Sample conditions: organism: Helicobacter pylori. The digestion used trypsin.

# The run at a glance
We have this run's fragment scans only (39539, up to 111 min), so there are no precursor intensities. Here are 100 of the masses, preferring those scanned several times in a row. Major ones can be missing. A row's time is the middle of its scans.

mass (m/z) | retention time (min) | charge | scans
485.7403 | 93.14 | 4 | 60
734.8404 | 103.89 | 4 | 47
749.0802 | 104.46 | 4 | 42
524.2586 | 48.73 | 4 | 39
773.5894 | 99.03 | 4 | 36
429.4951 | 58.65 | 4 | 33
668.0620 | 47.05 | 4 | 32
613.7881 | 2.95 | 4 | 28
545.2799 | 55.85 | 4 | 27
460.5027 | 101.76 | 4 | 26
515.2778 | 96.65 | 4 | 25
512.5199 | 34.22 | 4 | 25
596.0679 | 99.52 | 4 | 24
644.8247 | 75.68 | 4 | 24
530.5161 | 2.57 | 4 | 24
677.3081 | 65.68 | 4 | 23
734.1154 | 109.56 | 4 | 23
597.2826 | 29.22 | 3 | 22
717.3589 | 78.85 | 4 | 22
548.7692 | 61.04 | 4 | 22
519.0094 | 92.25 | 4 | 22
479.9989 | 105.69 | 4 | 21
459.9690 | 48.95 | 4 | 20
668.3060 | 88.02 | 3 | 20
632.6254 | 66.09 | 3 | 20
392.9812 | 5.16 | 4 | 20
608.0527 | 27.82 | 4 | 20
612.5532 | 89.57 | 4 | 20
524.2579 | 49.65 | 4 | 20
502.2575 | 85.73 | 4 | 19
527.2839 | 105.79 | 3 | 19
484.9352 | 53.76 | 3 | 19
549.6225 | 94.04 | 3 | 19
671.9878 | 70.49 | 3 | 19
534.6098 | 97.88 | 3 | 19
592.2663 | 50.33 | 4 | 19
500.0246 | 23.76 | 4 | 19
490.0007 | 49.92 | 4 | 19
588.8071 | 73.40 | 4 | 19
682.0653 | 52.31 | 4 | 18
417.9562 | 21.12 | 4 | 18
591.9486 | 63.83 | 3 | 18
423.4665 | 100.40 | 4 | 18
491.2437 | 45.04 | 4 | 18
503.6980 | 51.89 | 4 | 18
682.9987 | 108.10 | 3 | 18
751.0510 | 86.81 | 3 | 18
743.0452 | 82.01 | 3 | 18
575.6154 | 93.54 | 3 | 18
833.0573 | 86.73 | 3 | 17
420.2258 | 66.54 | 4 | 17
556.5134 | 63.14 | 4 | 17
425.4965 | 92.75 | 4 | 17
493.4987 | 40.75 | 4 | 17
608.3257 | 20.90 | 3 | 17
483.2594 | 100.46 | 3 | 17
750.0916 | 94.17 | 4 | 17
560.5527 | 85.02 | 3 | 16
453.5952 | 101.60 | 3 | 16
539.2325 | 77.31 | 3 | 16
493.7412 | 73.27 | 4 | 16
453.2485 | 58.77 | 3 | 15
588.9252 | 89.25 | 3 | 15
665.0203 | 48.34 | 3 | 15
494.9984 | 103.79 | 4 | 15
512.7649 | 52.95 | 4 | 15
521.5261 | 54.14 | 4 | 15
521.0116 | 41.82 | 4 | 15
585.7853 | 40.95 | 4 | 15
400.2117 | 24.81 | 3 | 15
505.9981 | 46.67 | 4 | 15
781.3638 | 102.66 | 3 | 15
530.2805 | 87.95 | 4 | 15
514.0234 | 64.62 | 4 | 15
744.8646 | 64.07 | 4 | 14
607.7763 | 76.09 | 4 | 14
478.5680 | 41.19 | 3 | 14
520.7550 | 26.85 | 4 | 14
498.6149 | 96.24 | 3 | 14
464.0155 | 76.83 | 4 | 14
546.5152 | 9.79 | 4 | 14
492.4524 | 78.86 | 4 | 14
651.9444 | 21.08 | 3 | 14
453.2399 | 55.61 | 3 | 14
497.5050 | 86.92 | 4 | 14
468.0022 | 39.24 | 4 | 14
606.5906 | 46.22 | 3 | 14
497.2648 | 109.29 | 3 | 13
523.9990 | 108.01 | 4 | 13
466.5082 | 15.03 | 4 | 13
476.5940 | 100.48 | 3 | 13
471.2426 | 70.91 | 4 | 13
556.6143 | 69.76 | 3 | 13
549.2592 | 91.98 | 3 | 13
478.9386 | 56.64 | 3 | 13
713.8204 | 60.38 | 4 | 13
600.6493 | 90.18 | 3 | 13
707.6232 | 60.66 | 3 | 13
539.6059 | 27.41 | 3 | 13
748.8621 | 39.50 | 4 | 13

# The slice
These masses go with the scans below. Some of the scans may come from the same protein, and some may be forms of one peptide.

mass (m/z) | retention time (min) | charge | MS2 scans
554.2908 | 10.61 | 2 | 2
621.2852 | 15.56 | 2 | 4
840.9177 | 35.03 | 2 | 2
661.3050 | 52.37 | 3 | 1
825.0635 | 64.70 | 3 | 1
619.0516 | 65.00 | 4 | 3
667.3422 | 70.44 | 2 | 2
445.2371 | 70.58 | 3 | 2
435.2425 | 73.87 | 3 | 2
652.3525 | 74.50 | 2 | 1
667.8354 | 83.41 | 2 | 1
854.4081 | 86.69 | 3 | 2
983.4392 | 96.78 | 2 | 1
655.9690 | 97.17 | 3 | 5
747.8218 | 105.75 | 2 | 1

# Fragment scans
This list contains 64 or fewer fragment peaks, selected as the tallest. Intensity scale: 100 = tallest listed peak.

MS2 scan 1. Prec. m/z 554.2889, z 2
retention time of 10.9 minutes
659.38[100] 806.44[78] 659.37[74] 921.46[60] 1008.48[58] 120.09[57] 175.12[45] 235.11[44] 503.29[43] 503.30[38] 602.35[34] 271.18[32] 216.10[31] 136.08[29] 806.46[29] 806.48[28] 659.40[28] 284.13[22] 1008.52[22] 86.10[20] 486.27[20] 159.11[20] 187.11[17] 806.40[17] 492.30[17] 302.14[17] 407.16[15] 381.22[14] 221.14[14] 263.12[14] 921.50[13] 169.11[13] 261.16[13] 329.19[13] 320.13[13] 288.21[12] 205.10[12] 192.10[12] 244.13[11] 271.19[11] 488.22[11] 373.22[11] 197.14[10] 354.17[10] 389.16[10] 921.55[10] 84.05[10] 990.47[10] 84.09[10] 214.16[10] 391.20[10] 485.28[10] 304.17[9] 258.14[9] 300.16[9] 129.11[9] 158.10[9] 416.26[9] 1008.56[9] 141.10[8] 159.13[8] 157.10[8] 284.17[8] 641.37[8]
Proposed peptide: VSDFGVSQLR - 0.99
Protein: Cytosine-specific methyltransferase (DD751_07135, A0A496H221)
Matched peaks: 129.11 -> immonium R, 158.10 -> y1-NH3, 159.11 -> a2, 175.12 -> y1, 187.11 -> b2, 244.13 -> internal-GVS, 271.18 -> y2-NH3, 284.13 -> b3-H2O, 288.21 -> y2, 302.14 -> b3, 304.17 -> internal-FGV, 329.19 -> internal-SQL, 391.20 -> internal-FGVS, 407.16 -> internal-SDFG, 416.26 -> y3, 485.28 -> y4-H2O, 486.27 -> y4-NH3, 488.22 -> b5-H2O, 503.29 -> y4, 602.35 -> y5, 641.37 -> y6-H2O, 659.38 -> y6, 806.46 -> y7, 921.46 -> y8, 990.47 -> y9-H2O, 1008.52 -> y9

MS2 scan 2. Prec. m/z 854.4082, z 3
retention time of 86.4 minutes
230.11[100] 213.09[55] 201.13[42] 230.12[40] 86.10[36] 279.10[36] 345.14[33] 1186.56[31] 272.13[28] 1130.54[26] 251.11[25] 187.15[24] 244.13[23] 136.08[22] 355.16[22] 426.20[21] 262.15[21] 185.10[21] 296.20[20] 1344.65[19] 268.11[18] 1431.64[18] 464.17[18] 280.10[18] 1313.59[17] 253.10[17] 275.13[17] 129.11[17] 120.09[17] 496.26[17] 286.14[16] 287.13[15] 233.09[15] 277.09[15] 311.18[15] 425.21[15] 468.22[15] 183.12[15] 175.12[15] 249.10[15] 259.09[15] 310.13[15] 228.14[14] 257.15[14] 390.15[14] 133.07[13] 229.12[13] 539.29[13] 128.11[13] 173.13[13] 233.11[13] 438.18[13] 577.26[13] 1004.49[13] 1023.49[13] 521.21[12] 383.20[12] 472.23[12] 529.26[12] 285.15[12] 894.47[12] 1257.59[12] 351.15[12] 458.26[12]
Proposed peptide: VFPNAMPNC(cam)VIFRFC(cam)KGNFSR - 0.85; anything else - 0.15
Protein: site-specific DNA-methyltransferase (adenine-specific) (HG562_04585, A0AAE7TRB7)
Matched peaks: 175.12 -> y1, 262.15 -> y2, 426.20 -> y7-NH3 2+, 458.26 -> b4, 894.47 -> y14-NH3 2+, 1130.54 -> b10

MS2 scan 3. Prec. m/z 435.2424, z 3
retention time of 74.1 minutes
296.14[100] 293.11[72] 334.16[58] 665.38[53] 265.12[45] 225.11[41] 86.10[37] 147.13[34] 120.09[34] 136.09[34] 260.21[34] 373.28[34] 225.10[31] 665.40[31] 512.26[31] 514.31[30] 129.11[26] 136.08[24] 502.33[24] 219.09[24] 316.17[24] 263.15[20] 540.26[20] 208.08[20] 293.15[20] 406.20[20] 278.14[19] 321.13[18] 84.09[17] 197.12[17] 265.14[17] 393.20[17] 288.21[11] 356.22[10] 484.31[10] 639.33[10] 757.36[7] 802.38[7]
Proposed peptide: SHAPFVYEILK - 0.99
Protein: Cytosine-specific methyltransferase (DD751_07135, A0A496H221)
Matched peaks: 136.08 -> immonium Y, 225.10 -> b2, 260.21 -> y2, 278.14 -> b3-H2O, 296.14 -> b3, 316.17 -> internal-APF, 356.22 -> internal-EIL, 373.28 -> y3, 393.20 -> b4, 406.20 -> internal-YEI, 484.31 -> y4-H2O, 502.33 -> y4, 512.26 -> a5, 540.26 -> b5, 639.33 -> b6, 665.38 -> y5, 802.38 -> b7

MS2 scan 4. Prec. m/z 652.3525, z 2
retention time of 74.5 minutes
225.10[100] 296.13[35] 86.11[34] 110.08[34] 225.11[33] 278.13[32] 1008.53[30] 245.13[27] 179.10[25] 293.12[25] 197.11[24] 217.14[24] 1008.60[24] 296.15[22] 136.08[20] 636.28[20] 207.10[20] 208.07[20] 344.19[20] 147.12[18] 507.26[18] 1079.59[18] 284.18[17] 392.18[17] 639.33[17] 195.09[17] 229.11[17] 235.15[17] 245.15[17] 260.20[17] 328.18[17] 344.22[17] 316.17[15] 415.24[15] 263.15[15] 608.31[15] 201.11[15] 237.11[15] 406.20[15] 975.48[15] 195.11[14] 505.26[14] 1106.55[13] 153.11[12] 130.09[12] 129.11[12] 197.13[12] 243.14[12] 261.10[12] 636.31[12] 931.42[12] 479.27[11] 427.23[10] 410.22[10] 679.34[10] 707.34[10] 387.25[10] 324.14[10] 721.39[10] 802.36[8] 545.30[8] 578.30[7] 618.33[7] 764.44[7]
Same neutral mass as scan 3, in a different charge state and at about the same time. Shared peaks include that scan's b2, b6, b7 and y2.
Proposed peptide: SHAPFVYEILK - 0.99
Protein: Cytosine-specific methyltransferase (DD751_07135, A0A496H221)
Matched peaks: 130.09 -> y1-NH3, 136.08 -> immonium Y, 197.11 -> a2, 207.10 -> b2-H2O, 225.10 -> b2, 260.20 -> y2, 278.13 -> b3-H2O, 296.13 -> b3, 344.19 -> internal-PFV, 392.18 -> internal-VYE, 505.26 -> internal-VYEI, 507.26 -> internal-PFVY, 639.33 -> b6, 764.44 -> y6, 802.36 -> b7, 931.42 -> b8, 1008.60 -> y8, 1079.59 -> y9

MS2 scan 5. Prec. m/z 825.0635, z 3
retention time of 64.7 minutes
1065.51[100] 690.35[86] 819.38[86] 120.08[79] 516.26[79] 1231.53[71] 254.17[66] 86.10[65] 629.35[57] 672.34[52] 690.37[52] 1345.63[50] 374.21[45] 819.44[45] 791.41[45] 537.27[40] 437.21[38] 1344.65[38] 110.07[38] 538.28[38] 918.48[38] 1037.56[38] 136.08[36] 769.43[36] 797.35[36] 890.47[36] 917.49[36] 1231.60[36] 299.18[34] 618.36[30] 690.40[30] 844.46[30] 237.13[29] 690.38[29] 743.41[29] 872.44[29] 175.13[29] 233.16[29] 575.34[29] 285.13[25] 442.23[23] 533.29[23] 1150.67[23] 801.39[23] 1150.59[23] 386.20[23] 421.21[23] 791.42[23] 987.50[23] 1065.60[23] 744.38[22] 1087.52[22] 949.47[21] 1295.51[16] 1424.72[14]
Proposed peptide: RPHAIDEVFIGSC(cam)M(ox)TNIGHFR - 0.99
Protein: Aconitate hydratase B (acnB, P56418)
Matched peaks: 120.08 -> immonium F, 237.13 -> b2-NH3, 374.21 -> b3-NH3, 386.20 -> internal-TNIG, 442.23 -> y3-NH3, 516.26 -> y4, 533.29 -> b9 2+, 575.34 -> b5, 629.35 -> y5, 672.34 -> b6-H2O, 690.37 -> b6, 743.41 -> y6, 791.41 -> a7, 801.39 -> b7-H2O, 819.38 -> precursor-NH3 3+, 819.44 -> b7, 844.46 -> y7, 890.47 -> a8, 918.48 -> b8, 1037.56 -> a9, 1065.51 -> b9, 1087.52 -> y9-CH4SO, 1295.51 -> y11, 1344.65 -> y12-CH4SO

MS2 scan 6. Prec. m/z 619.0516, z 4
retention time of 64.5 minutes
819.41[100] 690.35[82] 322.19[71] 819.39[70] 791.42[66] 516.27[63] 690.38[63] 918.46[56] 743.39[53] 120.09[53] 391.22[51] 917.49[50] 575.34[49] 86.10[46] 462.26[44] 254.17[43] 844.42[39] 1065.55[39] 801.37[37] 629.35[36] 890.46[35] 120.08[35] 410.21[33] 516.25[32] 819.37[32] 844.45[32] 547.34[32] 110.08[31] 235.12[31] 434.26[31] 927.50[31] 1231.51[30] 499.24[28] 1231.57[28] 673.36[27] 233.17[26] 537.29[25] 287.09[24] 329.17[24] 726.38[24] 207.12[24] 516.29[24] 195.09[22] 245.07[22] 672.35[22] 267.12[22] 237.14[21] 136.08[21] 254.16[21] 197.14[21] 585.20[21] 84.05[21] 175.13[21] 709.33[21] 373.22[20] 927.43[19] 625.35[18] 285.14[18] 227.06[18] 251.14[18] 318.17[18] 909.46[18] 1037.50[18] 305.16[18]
The same neutral mass as scan 5, in a different charge state and at about the same time. Recurring here: that scan's b5, y4, y5 and y7.
Proposed peptide: RPHAIDEVFIGSC(cam)M(ox)TNIGHFR - 0.99
Protein: Aconitate hydratase B (acnB, P56418)
Matched peaks: 120.08 -> immonium F, 195.09 -> internal-GH, 235.12 -> internal-PH, 237.14 -> b2-NH3, 254.16 -> b2, 305.16 -> y2-NH3, 322.19 -> y2, 373.22 -> b3-H2O, 391.22 -> b3, 410.21 -> b7 2+, 434.26 -> a4, 462.26 -> b4, 499.24 -> y4-NH3, 516.27 -> y4, 575.34 -> b5, 629.35 -> y5, 672.35 -> b18 3+, 673.36 -> b6-NH3, 690.35 -> b6, 726.38 -> y6-NH3, 743.39 -> y6, 791.42 -> a7, 819.39 -> y14-NH3 2+, 819.41 -> b7, 844.45 -> y7, 918.46 -> b8, 1065.55 -> b9, 1231.57 -> y11-CH4SO

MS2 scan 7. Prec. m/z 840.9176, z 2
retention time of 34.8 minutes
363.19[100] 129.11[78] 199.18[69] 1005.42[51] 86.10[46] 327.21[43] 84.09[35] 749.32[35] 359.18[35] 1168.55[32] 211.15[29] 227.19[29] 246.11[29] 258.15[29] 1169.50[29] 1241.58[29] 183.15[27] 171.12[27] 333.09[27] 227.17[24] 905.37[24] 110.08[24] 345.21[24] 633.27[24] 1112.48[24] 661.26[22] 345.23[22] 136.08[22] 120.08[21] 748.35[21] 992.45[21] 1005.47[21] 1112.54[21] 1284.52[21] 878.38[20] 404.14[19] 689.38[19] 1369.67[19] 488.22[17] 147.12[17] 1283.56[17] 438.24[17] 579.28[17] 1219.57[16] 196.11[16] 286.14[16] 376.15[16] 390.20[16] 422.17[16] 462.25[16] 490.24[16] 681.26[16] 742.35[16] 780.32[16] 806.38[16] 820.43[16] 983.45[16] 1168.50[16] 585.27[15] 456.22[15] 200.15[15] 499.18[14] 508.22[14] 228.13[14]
Proposed peptide: IPTKEEYMNLVSEK - 0.99
Protein: Aconitate hydratase B (acnB, P56418)
Matched peaks: 136.08 -> immonium Y, 147.12 -> y1, 183.15 -> a2, 211.15 -> b2, 258.15 -> y2-H2O, 359.18 -> internal-MNL, 363.19 -> y3, 462.25 -> y4, 488.22 -> b8-NH3 2+, 689.38 -> y6, 748.35 -> internal-PTKEEY, 820.43 -> y7, 983.45 -> y8, 992.45 -> b8, 1112.54 -> y9, 1219.57 -> b10, 1241.58 -> y10, 1369.67 -> y11

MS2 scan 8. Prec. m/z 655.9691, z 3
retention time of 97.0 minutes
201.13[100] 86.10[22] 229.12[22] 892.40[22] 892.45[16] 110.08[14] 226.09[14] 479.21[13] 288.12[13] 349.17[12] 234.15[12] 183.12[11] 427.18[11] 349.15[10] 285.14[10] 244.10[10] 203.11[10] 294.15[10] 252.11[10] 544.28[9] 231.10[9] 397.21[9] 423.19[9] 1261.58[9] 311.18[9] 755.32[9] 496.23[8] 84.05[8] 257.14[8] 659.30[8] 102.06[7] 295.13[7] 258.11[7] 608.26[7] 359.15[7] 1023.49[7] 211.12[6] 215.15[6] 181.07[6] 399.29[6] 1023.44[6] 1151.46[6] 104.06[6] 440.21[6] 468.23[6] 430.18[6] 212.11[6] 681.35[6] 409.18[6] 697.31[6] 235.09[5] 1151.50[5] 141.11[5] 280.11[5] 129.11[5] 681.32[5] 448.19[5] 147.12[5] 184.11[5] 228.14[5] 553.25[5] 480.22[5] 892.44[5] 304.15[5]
Proposed peptide: DLENLTEGAMPNHFYSK - 0.99
Protein: Cytosine-specific methyltransferase (DD751_07135, A0A496H221)
Matched peaks: 201.13 -> a2, 211.12 -> b2-H2O, 229.12 -> b2, 234.15 -> y2, 258.11 -> internal-EGA, 288.12 -> internal-TEG, 349.17 -> internal-PNH, 397.21 -> y3, 496.23 -> internal-PNHF, 544.28 -> y4, 659.30 -> internal-PNHFY, 681.35 -> y5, 892.44 -> y7, 1023.49 -> y8

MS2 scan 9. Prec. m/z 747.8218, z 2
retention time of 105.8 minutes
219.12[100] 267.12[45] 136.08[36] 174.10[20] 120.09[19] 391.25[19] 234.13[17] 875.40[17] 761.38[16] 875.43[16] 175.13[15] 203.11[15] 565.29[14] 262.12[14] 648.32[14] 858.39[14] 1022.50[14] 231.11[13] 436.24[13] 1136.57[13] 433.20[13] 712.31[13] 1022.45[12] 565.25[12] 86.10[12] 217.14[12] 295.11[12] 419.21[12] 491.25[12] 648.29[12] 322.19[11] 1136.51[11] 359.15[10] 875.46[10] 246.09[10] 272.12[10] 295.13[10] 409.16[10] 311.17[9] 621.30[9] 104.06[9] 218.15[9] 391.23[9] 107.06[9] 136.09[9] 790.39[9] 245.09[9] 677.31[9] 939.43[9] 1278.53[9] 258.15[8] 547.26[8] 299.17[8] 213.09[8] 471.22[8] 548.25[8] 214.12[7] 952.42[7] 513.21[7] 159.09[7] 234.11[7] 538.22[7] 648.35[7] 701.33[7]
Proposed peptide: YMNFNLM(ox)ENFR - 0.99
Protein: Aconitate hydratase B (acnB, P56418)
Matched peaks: 136.08 -> a1, 267.12 -> a2, 295.11 -> b2, 322.19 -> y2, 409.16 -> b3, 419.21 -> y3-NH3, 436.24 -> y3, 538.22 -> b4-H2O, 547.26 -> y4-H2O, 548.25 -> y4-NH3, 565.29 -> y4, 648.32 -> y5-CH4SO, 712.31 -> y5, 939.43 -> y7, 1136.57 -> y9-CH4SO

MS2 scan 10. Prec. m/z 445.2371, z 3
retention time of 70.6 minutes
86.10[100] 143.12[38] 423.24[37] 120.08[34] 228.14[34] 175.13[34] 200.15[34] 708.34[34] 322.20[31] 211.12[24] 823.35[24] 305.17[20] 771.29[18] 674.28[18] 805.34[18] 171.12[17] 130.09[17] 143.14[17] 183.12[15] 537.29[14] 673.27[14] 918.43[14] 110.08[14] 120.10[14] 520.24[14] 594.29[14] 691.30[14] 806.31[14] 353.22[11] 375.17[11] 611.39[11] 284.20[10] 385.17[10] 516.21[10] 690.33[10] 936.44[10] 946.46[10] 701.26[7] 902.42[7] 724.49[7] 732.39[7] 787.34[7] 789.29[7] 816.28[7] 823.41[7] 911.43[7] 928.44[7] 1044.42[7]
Proposed peptide: GLLNIDNGNTFR - 0.99
Protein: Cytosine-specific methyltransferase (DD751_07135, A0A496H221)
Matched peaks: 120.08 -> immonium F, 143.12 -> a2, 171.12 -> b2, 175.13 -> y1, 228.14 -> internal-LN, 284.20 -> b3, 305.17 -> y2-NH3, 322.20 -> y2, 423.24 -> y3, 520.24 -> y4-NH3, 537.29 -> y4, 594.29 -> y5, 690.33 -> y6-H2O, 691.30 -> y6-NH3, 708.34 -> y6, 805.34 -> y7-H2O, 806.31 -> y7-NH3, 823.35 -> y7, 911.43 -> b9, 918.43 -> y8-H2O, 936.44 -> y8

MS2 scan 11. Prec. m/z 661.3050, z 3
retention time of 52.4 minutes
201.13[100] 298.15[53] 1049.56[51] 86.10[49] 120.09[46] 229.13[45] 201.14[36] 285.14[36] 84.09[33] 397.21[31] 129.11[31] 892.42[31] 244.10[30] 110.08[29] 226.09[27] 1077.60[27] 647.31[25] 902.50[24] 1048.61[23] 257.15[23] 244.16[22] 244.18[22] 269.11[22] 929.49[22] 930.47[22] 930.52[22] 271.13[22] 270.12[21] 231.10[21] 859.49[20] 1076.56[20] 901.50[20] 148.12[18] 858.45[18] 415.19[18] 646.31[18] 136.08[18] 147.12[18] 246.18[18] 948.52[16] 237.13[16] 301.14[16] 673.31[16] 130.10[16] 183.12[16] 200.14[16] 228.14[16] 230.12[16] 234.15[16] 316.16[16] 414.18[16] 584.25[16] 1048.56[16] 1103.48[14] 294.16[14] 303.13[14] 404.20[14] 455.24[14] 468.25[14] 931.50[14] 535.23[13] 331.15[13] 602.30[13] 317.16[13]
Compared with scan 8, the neutral mass is about 16.01 Da heavier. Recurring here: that scan's b2, y2, y3 and y7.
Proposed peptide: DLENLTEGAM(ox)PNHFYSK - 0.90
Protein: Cytosine-specific methyltransferase (DD751_07135, A0A496H221)
Matched peaks: 136.08 -> immonium Y, 147.12 -> y1, 201.13 -> a2, 229.13 -> b2, 234.15 -> y2, 397.21 -> y3, 584.25 -> y10 2+, 892.42 -> y7

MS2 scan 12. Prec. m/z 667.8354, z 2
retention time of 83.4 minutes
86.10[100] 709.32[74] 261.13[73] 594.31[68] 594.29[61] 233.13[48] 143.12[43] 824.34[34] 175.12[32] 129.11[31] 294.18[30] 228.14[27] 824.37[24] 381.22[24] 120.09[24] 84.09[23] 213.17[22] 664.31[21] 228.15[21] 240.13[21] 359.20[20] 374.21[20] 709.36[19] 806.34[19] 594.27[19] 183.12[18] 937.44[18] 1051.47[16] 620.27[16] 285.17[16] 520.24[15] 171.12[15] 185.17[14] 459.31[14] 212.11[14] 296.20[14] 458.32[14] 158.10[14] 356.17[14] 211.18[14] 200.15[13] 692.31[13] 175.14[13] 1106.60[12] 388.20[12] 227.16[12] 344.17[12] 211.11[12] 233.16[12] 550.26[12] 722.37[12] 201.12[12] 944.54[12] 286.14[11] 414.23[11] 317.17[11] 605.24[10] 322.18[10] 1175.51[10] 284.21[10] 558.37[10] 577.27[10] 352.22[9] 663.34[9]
Compared with scan 10, the neutral mass is about 0.97 Da heavier. Recurring here: scan 10's y1 and y5. Moved by the same mass: that scan's y6 to 709.32.
Proposed peptide: GLLNIDN(deam)GNTFR - 0.99
Protein: Cytosine-specific methyltransferase (DD751_07135, A0A496H221)
Matched peaks: 143.12 -> a2, 158.10 -> y1-NH3, 175.12 -> y1, 322.18 -> y2, 381.22 -> b4-NH3, 520.24 -> y4-NH3, 577.27 -> y5-NH3, 594.29 -> y5, 692.31 -> y6-NH3, 709.32 -> y6, 806.34 -> y7-H2O, 824.34 -> y7, 937.44 -> y8, 1051.47 -> y9

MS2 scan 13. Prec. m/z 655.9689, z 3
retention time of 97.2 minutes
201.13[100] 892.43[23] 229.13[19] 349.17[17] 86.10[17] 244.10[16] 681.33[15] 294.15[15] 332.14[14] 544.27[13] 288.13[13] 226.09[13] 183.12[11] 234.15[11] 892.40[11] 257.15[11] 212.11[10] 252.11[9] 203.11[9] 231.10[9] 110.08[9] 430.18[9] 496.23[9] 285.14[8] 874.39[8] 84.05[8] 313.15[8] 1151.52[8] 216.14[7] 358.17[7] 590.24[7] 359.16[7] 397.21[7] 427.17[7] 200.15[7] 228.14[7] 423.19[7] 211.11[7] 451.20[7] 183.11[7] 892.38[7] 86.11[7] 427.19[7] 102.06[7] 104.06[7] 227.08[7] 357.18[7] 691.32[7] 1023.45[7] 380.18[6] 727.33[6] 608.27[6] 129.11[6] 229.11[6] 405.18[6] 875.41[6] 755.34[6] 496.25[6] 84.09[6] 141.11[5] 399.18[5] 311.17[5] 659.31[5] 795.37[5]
The same precursor as scan 8 and at about the same time. The peaks in common include scan 8's y2, y3, y5 and y7.
Proposed peptide: DLENLTEGAMPNHFYSK - 0.99
Protein: Cytosine-specific methyltransferase (DD751_07135, A0A496H221)
Matched peaks: 201.13 -> a2, 211.11 -> b2-H2O, 216.14 -> y2-H2O, 229.11 -> b2, 234.15 -> y2, 358.17 -> b3, 359.16 -> internal-TEGA, 380.18 -> y3-NH3, 397.21 -> y3, 399.18 -> internal-NHF, 496.23 -> internal-PNHF, 544.27 -> y4, 681.33 -> y5, 691.32 -> y12 2+, 795.37 -> y6, 874.39 -> y7-H2O, 875.41 -> y7-NH3, 892.43 -> y7, 1023.45 -> y8, 1151.52 -> y10

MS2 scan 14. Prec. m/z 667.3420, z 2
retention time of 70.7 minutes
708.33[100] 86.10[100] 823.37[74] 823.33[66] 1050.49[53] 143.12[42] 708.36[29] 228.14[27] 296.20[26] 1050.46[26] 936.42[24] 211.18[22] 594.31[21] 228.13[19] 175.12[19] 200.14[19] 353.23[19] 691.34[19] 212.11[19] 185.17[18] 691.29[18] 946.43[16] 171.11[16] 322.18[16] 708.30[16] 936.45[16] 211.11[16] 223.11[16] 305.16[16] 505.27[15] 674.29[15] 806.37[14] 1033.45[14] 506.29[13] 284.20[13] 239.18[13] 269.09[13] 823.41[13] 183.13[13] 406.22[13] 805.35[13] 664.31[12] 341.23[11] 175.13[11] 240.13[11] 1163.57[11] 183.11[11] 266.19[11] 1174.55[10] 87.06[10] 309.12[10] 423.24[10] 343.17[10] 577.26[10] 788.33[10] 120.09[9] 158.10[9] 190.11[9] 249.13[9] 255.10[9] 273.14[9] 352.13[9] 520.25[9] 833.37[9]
Same neutral mass as scan 10, in a different charge state and at about the same time. Recurring here: scan 10's b2, b3, y1, y3, y6 and y8.
Proposed peptide: GLLNIDNGNTFR - 0.99
Protein: Cytosine-specific methyltransferase (DD751_07135, A0A496H221)
Matched peaks: 143.12 -> a2, 158.10 -> y1-NH3, 171.11 -> b2, 175.12 -> y1, 228.13 -> internal-LN, 249.13 -> internal-TF, 266.19 -> b3-H2O, 284.20 -> b3, 305.16 -> y2-NH3, 322.18 -> y2, 343.17 -> internal-NID, 406.22 -> y3-NH3, 423.24 -> y3, 520.25 -> y4-NH3, 577.26 -> y5-NH3, 594.31 -> y5, 691.34 -> y6-NH3, 708.33 -> y6, 805.35 -> y7-H2O, 806.37 -> y7-NH3, 823.37 -> y7, 936.45 -> y8, 1033.45 -> y9-NH3, 1050.49 -> y9, 1163.57 -> y10

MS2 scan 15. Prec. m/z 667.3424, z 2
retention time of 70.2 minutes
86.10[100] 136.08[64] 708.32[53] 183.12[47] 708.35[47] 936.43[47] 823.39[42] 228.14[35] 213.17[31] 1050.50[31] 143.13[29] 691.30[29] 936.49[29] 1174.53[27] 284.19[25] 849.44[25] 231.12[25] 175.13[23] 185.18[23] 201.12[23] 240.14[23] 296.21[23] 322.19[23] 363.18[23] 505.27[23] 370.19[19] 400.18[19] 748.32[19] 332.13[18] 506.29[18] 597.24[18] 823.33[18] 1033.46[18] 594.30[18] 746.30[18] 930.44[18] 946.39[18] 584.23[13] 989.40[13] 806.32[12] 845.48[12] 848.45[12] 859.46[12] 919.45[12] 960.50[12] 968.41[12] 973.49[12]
The same precursor as scan 14. Recurring here: that scan's b3, y1, y5, y6, y7 and y9.
Proposed peptide: GLLNIDNGNTFR - 0.99
Protein: Cytosine-specific methyltransferase (DD751_07135, A0A496H221)
Matched peaks: 175.13 -> y1, 284.19 -> b3, 322.19 -> y2, 363.18 -> internal-NTF, 400.18 -> internal-IDNG, 594.30 -> y5, 691.30 -> y6-NH3, 708.35 -> y6, 806.32 -> y7-NH3, 823.39 -> y7, 919.45 -> y8-NH3, 936.43 -> y8, 1033.46 -> y9-NH3, 1050.50 -> y9

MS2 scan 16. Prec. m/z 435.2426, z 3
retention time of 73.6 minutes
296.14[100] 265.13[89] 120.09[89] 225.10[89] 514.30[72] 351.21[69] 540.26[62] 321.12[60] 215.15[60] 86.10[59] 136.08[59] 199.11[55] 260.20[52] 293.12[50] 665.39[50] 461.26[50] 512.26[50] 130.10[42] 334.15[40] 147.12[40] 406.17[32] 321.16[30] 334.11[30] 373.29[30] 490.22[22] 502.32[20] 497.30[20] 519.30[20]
The same precursor as scan 3. The peaks in common include that scan's b3, b5, y2, y3 and y4.
Proposed peptide: SHAPFVYEILK - 0.99
Protein: Cytosine-specific methyltransferase (DD751_07135, A0A496H221)
Matched peaks: 120.09 -> immonium F, 136.08 -> immonium Y, 147.12 -> y1, 225.10 -> b2, 260.20 -> y2, 296.14 -> b3, 373.29 -> y3, 502.32 -> y4, 540.26 -> b5, 665.39 -> y5

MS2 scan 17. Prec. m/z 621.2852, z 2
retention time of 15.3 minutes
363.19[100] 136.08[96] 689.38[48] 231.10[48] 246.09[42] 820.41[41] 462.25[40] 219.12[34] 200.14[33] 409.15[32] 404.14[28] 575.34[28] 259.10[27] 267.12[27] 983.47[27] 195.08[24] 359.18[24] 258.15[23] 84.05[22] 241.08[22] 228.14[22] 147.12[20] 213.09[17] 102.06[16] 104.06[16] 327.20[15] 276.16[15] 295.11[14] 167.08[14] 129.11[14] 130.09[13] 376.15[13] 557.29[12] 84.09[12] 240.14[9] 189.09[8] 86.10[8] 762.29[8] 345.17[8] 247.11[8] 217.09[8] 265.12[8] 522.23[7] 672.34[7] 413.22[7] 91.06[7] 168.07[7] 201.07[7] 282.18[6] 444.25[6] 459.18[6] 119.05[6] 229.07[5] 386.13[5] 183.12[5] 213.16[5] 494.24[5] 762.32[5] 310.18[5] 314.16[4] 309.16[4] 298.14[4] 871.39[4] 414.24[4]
Relative to scan 7, this peptide measures about 439.26 Da lighter. Shared peaks include scan 7's y1, y3, y4 and y6.
Proposed peptide: EEYMNLVSEK - 0.99
Protein: Aconitate hydratase B (acnB, P56418)
Matched peaks: 130.09 -> y1-NH3, 147.12 -> y1, 189.09 -> internal-SE-CO, 217.09 -> internal-SE, 228.14 -> internal-NL, 231.10 -> a2, 241.08 -> b2-H2O, 246.09 -> internal-MN, 258.15 -> y2-H2O, 259.10 -> b2, 267.12 -> internal-YM-CO, 276.16 -> y2, 295.11 -> internal-YM, 327.20 -> internal-NLV, 345.17 -> y3-H2O, 359.18 -> internal-MNL, 363.19 -> y3, 404.14 -> b3-H2O, 409.15 -> internal-YMN, 414.24 -> internal-NLVS, 444.25 -> y4-H2O, 462.25 -> y4, 522.23 -> internal-YMNL, 575.34 -> y5, 672.34 -> y6-NH3, 689.38 -> y6, 762.32 -> b6-H2O, 820.41 -> y7, 983.47 -> y8

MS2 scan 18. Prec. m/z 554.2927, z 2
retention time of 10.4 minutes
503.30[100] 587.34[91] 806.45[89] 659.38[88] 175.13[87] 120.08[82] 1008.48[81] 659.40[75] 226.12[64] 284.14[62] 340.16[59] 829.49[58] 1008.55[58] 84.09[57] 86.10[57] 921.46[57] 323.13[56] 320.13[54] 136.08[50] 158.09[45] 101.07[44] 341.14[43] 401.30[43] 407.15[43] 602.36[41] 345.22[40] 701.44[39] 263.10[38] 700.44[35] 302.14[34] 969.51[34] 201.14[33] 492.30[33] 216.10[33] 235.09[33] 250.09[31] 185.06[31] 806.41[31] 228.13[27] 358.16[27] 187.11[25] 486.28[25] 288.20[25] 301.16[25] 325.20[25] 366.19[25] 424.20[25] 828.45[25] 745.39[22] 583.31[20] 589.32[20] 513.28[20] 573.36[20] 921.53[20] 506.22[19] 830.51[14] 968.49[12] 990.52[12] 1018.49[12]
Same precursor as scan 1. Recurring here: scan 1's b2, b3, y2, y4, y5, y6, y7 and y8.
Proposed peptide: VSDFGVSQLR - 0.99
Protein: Cytosine-specific methyltransferase (DD751_07135, A0A496H221)
Matched peaks: 101.07 -> immonium Q, 158.09 -> y1-NH3, 187.11 -> b2, 288.20 -> y2, 302.14 -> b3, 320.13 -> internal-DFG, 407.15 -> internal-SDFG, 486.28 -> y4-NH3, 503.30 -> y4, 506.22 -> b5, 602.36 -> y5, 659.38 -> y6, 806.45 -> y7, 921.46 -> y8, 990.52 -> y9-H2O

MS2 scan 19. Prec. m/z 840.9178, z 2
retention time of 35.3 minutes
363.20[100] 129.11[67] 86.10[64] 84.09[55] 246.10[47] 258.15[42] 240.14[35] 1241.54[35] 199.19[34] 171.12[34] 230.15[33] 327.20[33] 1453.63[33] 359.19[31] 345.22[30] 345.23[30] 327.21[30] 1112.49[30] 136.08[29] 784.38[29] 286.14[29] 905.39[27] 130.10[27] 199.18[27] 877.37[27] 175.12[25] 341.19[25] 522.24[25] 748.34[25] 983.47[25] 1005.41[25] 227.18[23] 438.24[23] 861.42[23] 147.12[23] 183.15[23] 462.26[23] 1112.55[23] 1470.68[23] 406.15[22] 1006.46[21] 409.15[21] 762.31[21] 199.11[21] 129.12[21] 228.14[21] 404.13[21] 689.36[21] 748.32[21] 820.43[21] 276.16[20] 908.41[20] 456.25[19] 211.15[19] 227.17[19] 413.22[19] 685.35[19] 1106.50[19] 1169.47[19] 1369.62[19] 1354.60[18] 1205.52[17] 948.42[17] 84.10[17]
Same precursor as scan 7. Shared peaks include that scan's b2, y1, y3, y4, y7 and y9.
Proposed peptide: IPTKEEYMNLVSEK - 0.99
Protein: Aconitate hydratase B (acnB, P56418)
Matched peaks: 147.12 -> y1, 183.15 -> a2, 211.15 -> b2, 258.15 -> y2-H2O, 276.16 -> y2, 327.20 -> internal-PTK, 359.19 -> internal-TKE, 363.20 -> y3, 409.15 -> internal-YMN, 456.25 -> internal-PTKE, 462.26 -> y4, 522.24 -> internal-YMNL, 685.35 -> y11 2+, 689.36 -> y6, 784.38 -> y13 2+, 820.43 -> y7, 861.42 -> b7, 983.47 -> y8, 1106.50 -> b9, 1112.55 -> y9, 1241.54 -> y10, 1369.62 -> y11, 1470.68 -> y12
Probably co-isolated: LIVADYGAEAC(cam)GDAVR, 2+, precursor 840.40. Ions: 227.17 -> b2, 345.23 -> y3, 748.34 -> y7, 877.37 -> y8, 948.42 -> y9, 1453.63 -> y14

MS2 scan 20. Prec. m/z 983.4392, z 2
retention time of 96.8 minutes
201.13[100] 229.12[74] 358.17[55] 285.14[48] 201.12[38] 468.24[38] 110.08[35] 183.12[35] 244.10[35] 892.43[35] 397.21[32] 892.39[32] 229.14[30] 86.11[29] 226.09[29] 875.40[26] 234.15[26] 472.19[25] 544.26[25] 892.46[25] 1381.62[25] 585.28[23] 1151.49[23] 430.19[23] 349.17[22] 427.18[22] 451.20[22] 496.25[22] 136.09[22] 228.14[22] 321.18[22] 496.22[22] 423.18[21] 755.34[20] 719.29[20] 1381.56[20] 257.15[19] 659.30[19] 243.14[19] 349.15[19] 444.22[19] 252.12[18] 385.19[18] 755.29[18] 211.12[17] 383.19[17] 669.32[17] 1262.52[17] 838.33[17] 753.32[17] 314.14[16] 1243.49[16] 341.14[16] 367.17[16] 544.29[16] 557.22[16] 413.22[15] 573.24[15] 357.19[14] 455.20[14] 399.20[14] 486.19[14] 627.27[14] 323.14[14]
Same neutral mass as scan 13, at another charge and at about the same time. Shared peaks include scan 13's b2, b3, y2, y3 and y7.
Proposed peptide: DLENLTEGAMPNHFYSK - 0.99
Protein: Cytosine-specific methyltransferase (DD751_07135, A0A496H221)
Matched peaks: 201.12 -> a2, 229.12 -> b2, 234.15 -> y2, 358.17 -> b3, 397.21 -> y3, 444.22 -> a4, 455.20 -> b4-NH3, 472.19 -> b4, 544.29 -> y4, 585.28 -> b5, 659.30 -> internal-PNHFY, 669.32 -> b6-NH3, 875.40 -> y7-NH3, 892.43 -> y7, 1151.49 -> y10, 1262.52 -> y11-H2O, 1381.62 -> y12

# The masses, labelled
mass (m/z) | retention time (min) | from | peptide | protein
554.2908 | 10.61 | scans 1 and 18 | VSDFGVSQLR | Cytosine-specific methyltransferase (A0A496H221)
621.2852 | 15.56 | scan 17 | EEYMNLVSEK | acnB
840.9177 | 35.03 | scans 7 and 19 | IPTKEEYMNLVSEK | acnB
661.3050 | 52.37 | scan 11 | DLENLTEGAM(ox)PNHFYSK | Cytosine-specific methyltransferase (A0A496H221)
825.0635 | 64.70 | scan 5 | RPHAIDEVFIGSC(cam)M(ox)TNIGHFR | acnB
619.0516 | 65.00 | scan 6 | RPHAIDEVFIGSC(cam)M(ox)TNIGHFR | acnB
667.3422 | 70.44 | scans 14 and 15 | GLLNIDNGNTFR | Cytosine-specific methyltransferase (A0A496H221)
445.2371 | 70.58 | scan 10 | GLLNIDNGNTFR | Cytosine-specific methyltransferase (A0A496H221)
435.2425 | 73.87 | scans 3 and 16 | SHAPFVYEILK | Cytosine-specific methyltransferase (A0A496H221)
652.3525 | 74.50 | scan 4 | SHAPFVYEILK | Cytosine-specific methyltransferase (A0A496H221)
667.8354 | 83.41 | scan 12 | GLLNIDN(deam)GNTFR | Cytosine-specific methyltransferase (A0A496H221)
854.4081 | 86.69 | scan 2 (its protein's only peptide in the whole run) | VFPNAMPNC(cam)VIFRFC(cam)KGNFSR | site-specific DNA-methyltransferase (adenine-specific) (A0AAE7TRB7) (rests on one peptide)
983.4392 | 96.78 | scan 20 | DLENLTEGAMPNHFYSK | Cytosine-specific methyltransferase (A0A496H221)
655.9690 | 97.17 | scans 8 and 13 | DLENLTEGAMPNHFYSK | Cytosine-specific methyltransferase (A0A496H221)
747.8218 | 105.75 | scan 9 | YMNFNLM(ox)ENFR | acnB

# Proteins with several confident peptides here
- Scans 1, 3, 4, 8, 10, 11, 12, 13, 14, 15, 16, 18 and 20: 4 peptides of Cytosine-specific methyltransferase (DD751_07135, A0A496H221). These scans cover residues 126-137, 157-166 and 191-218 of its 311 residues.
- Scans 5, 6, 7, 9, 17 and 19: 4 peptides of Aconitate hydratase B (acnB, P56418). These scans cover residues 696-716, 817-830 and 841-851 of its 852 residues.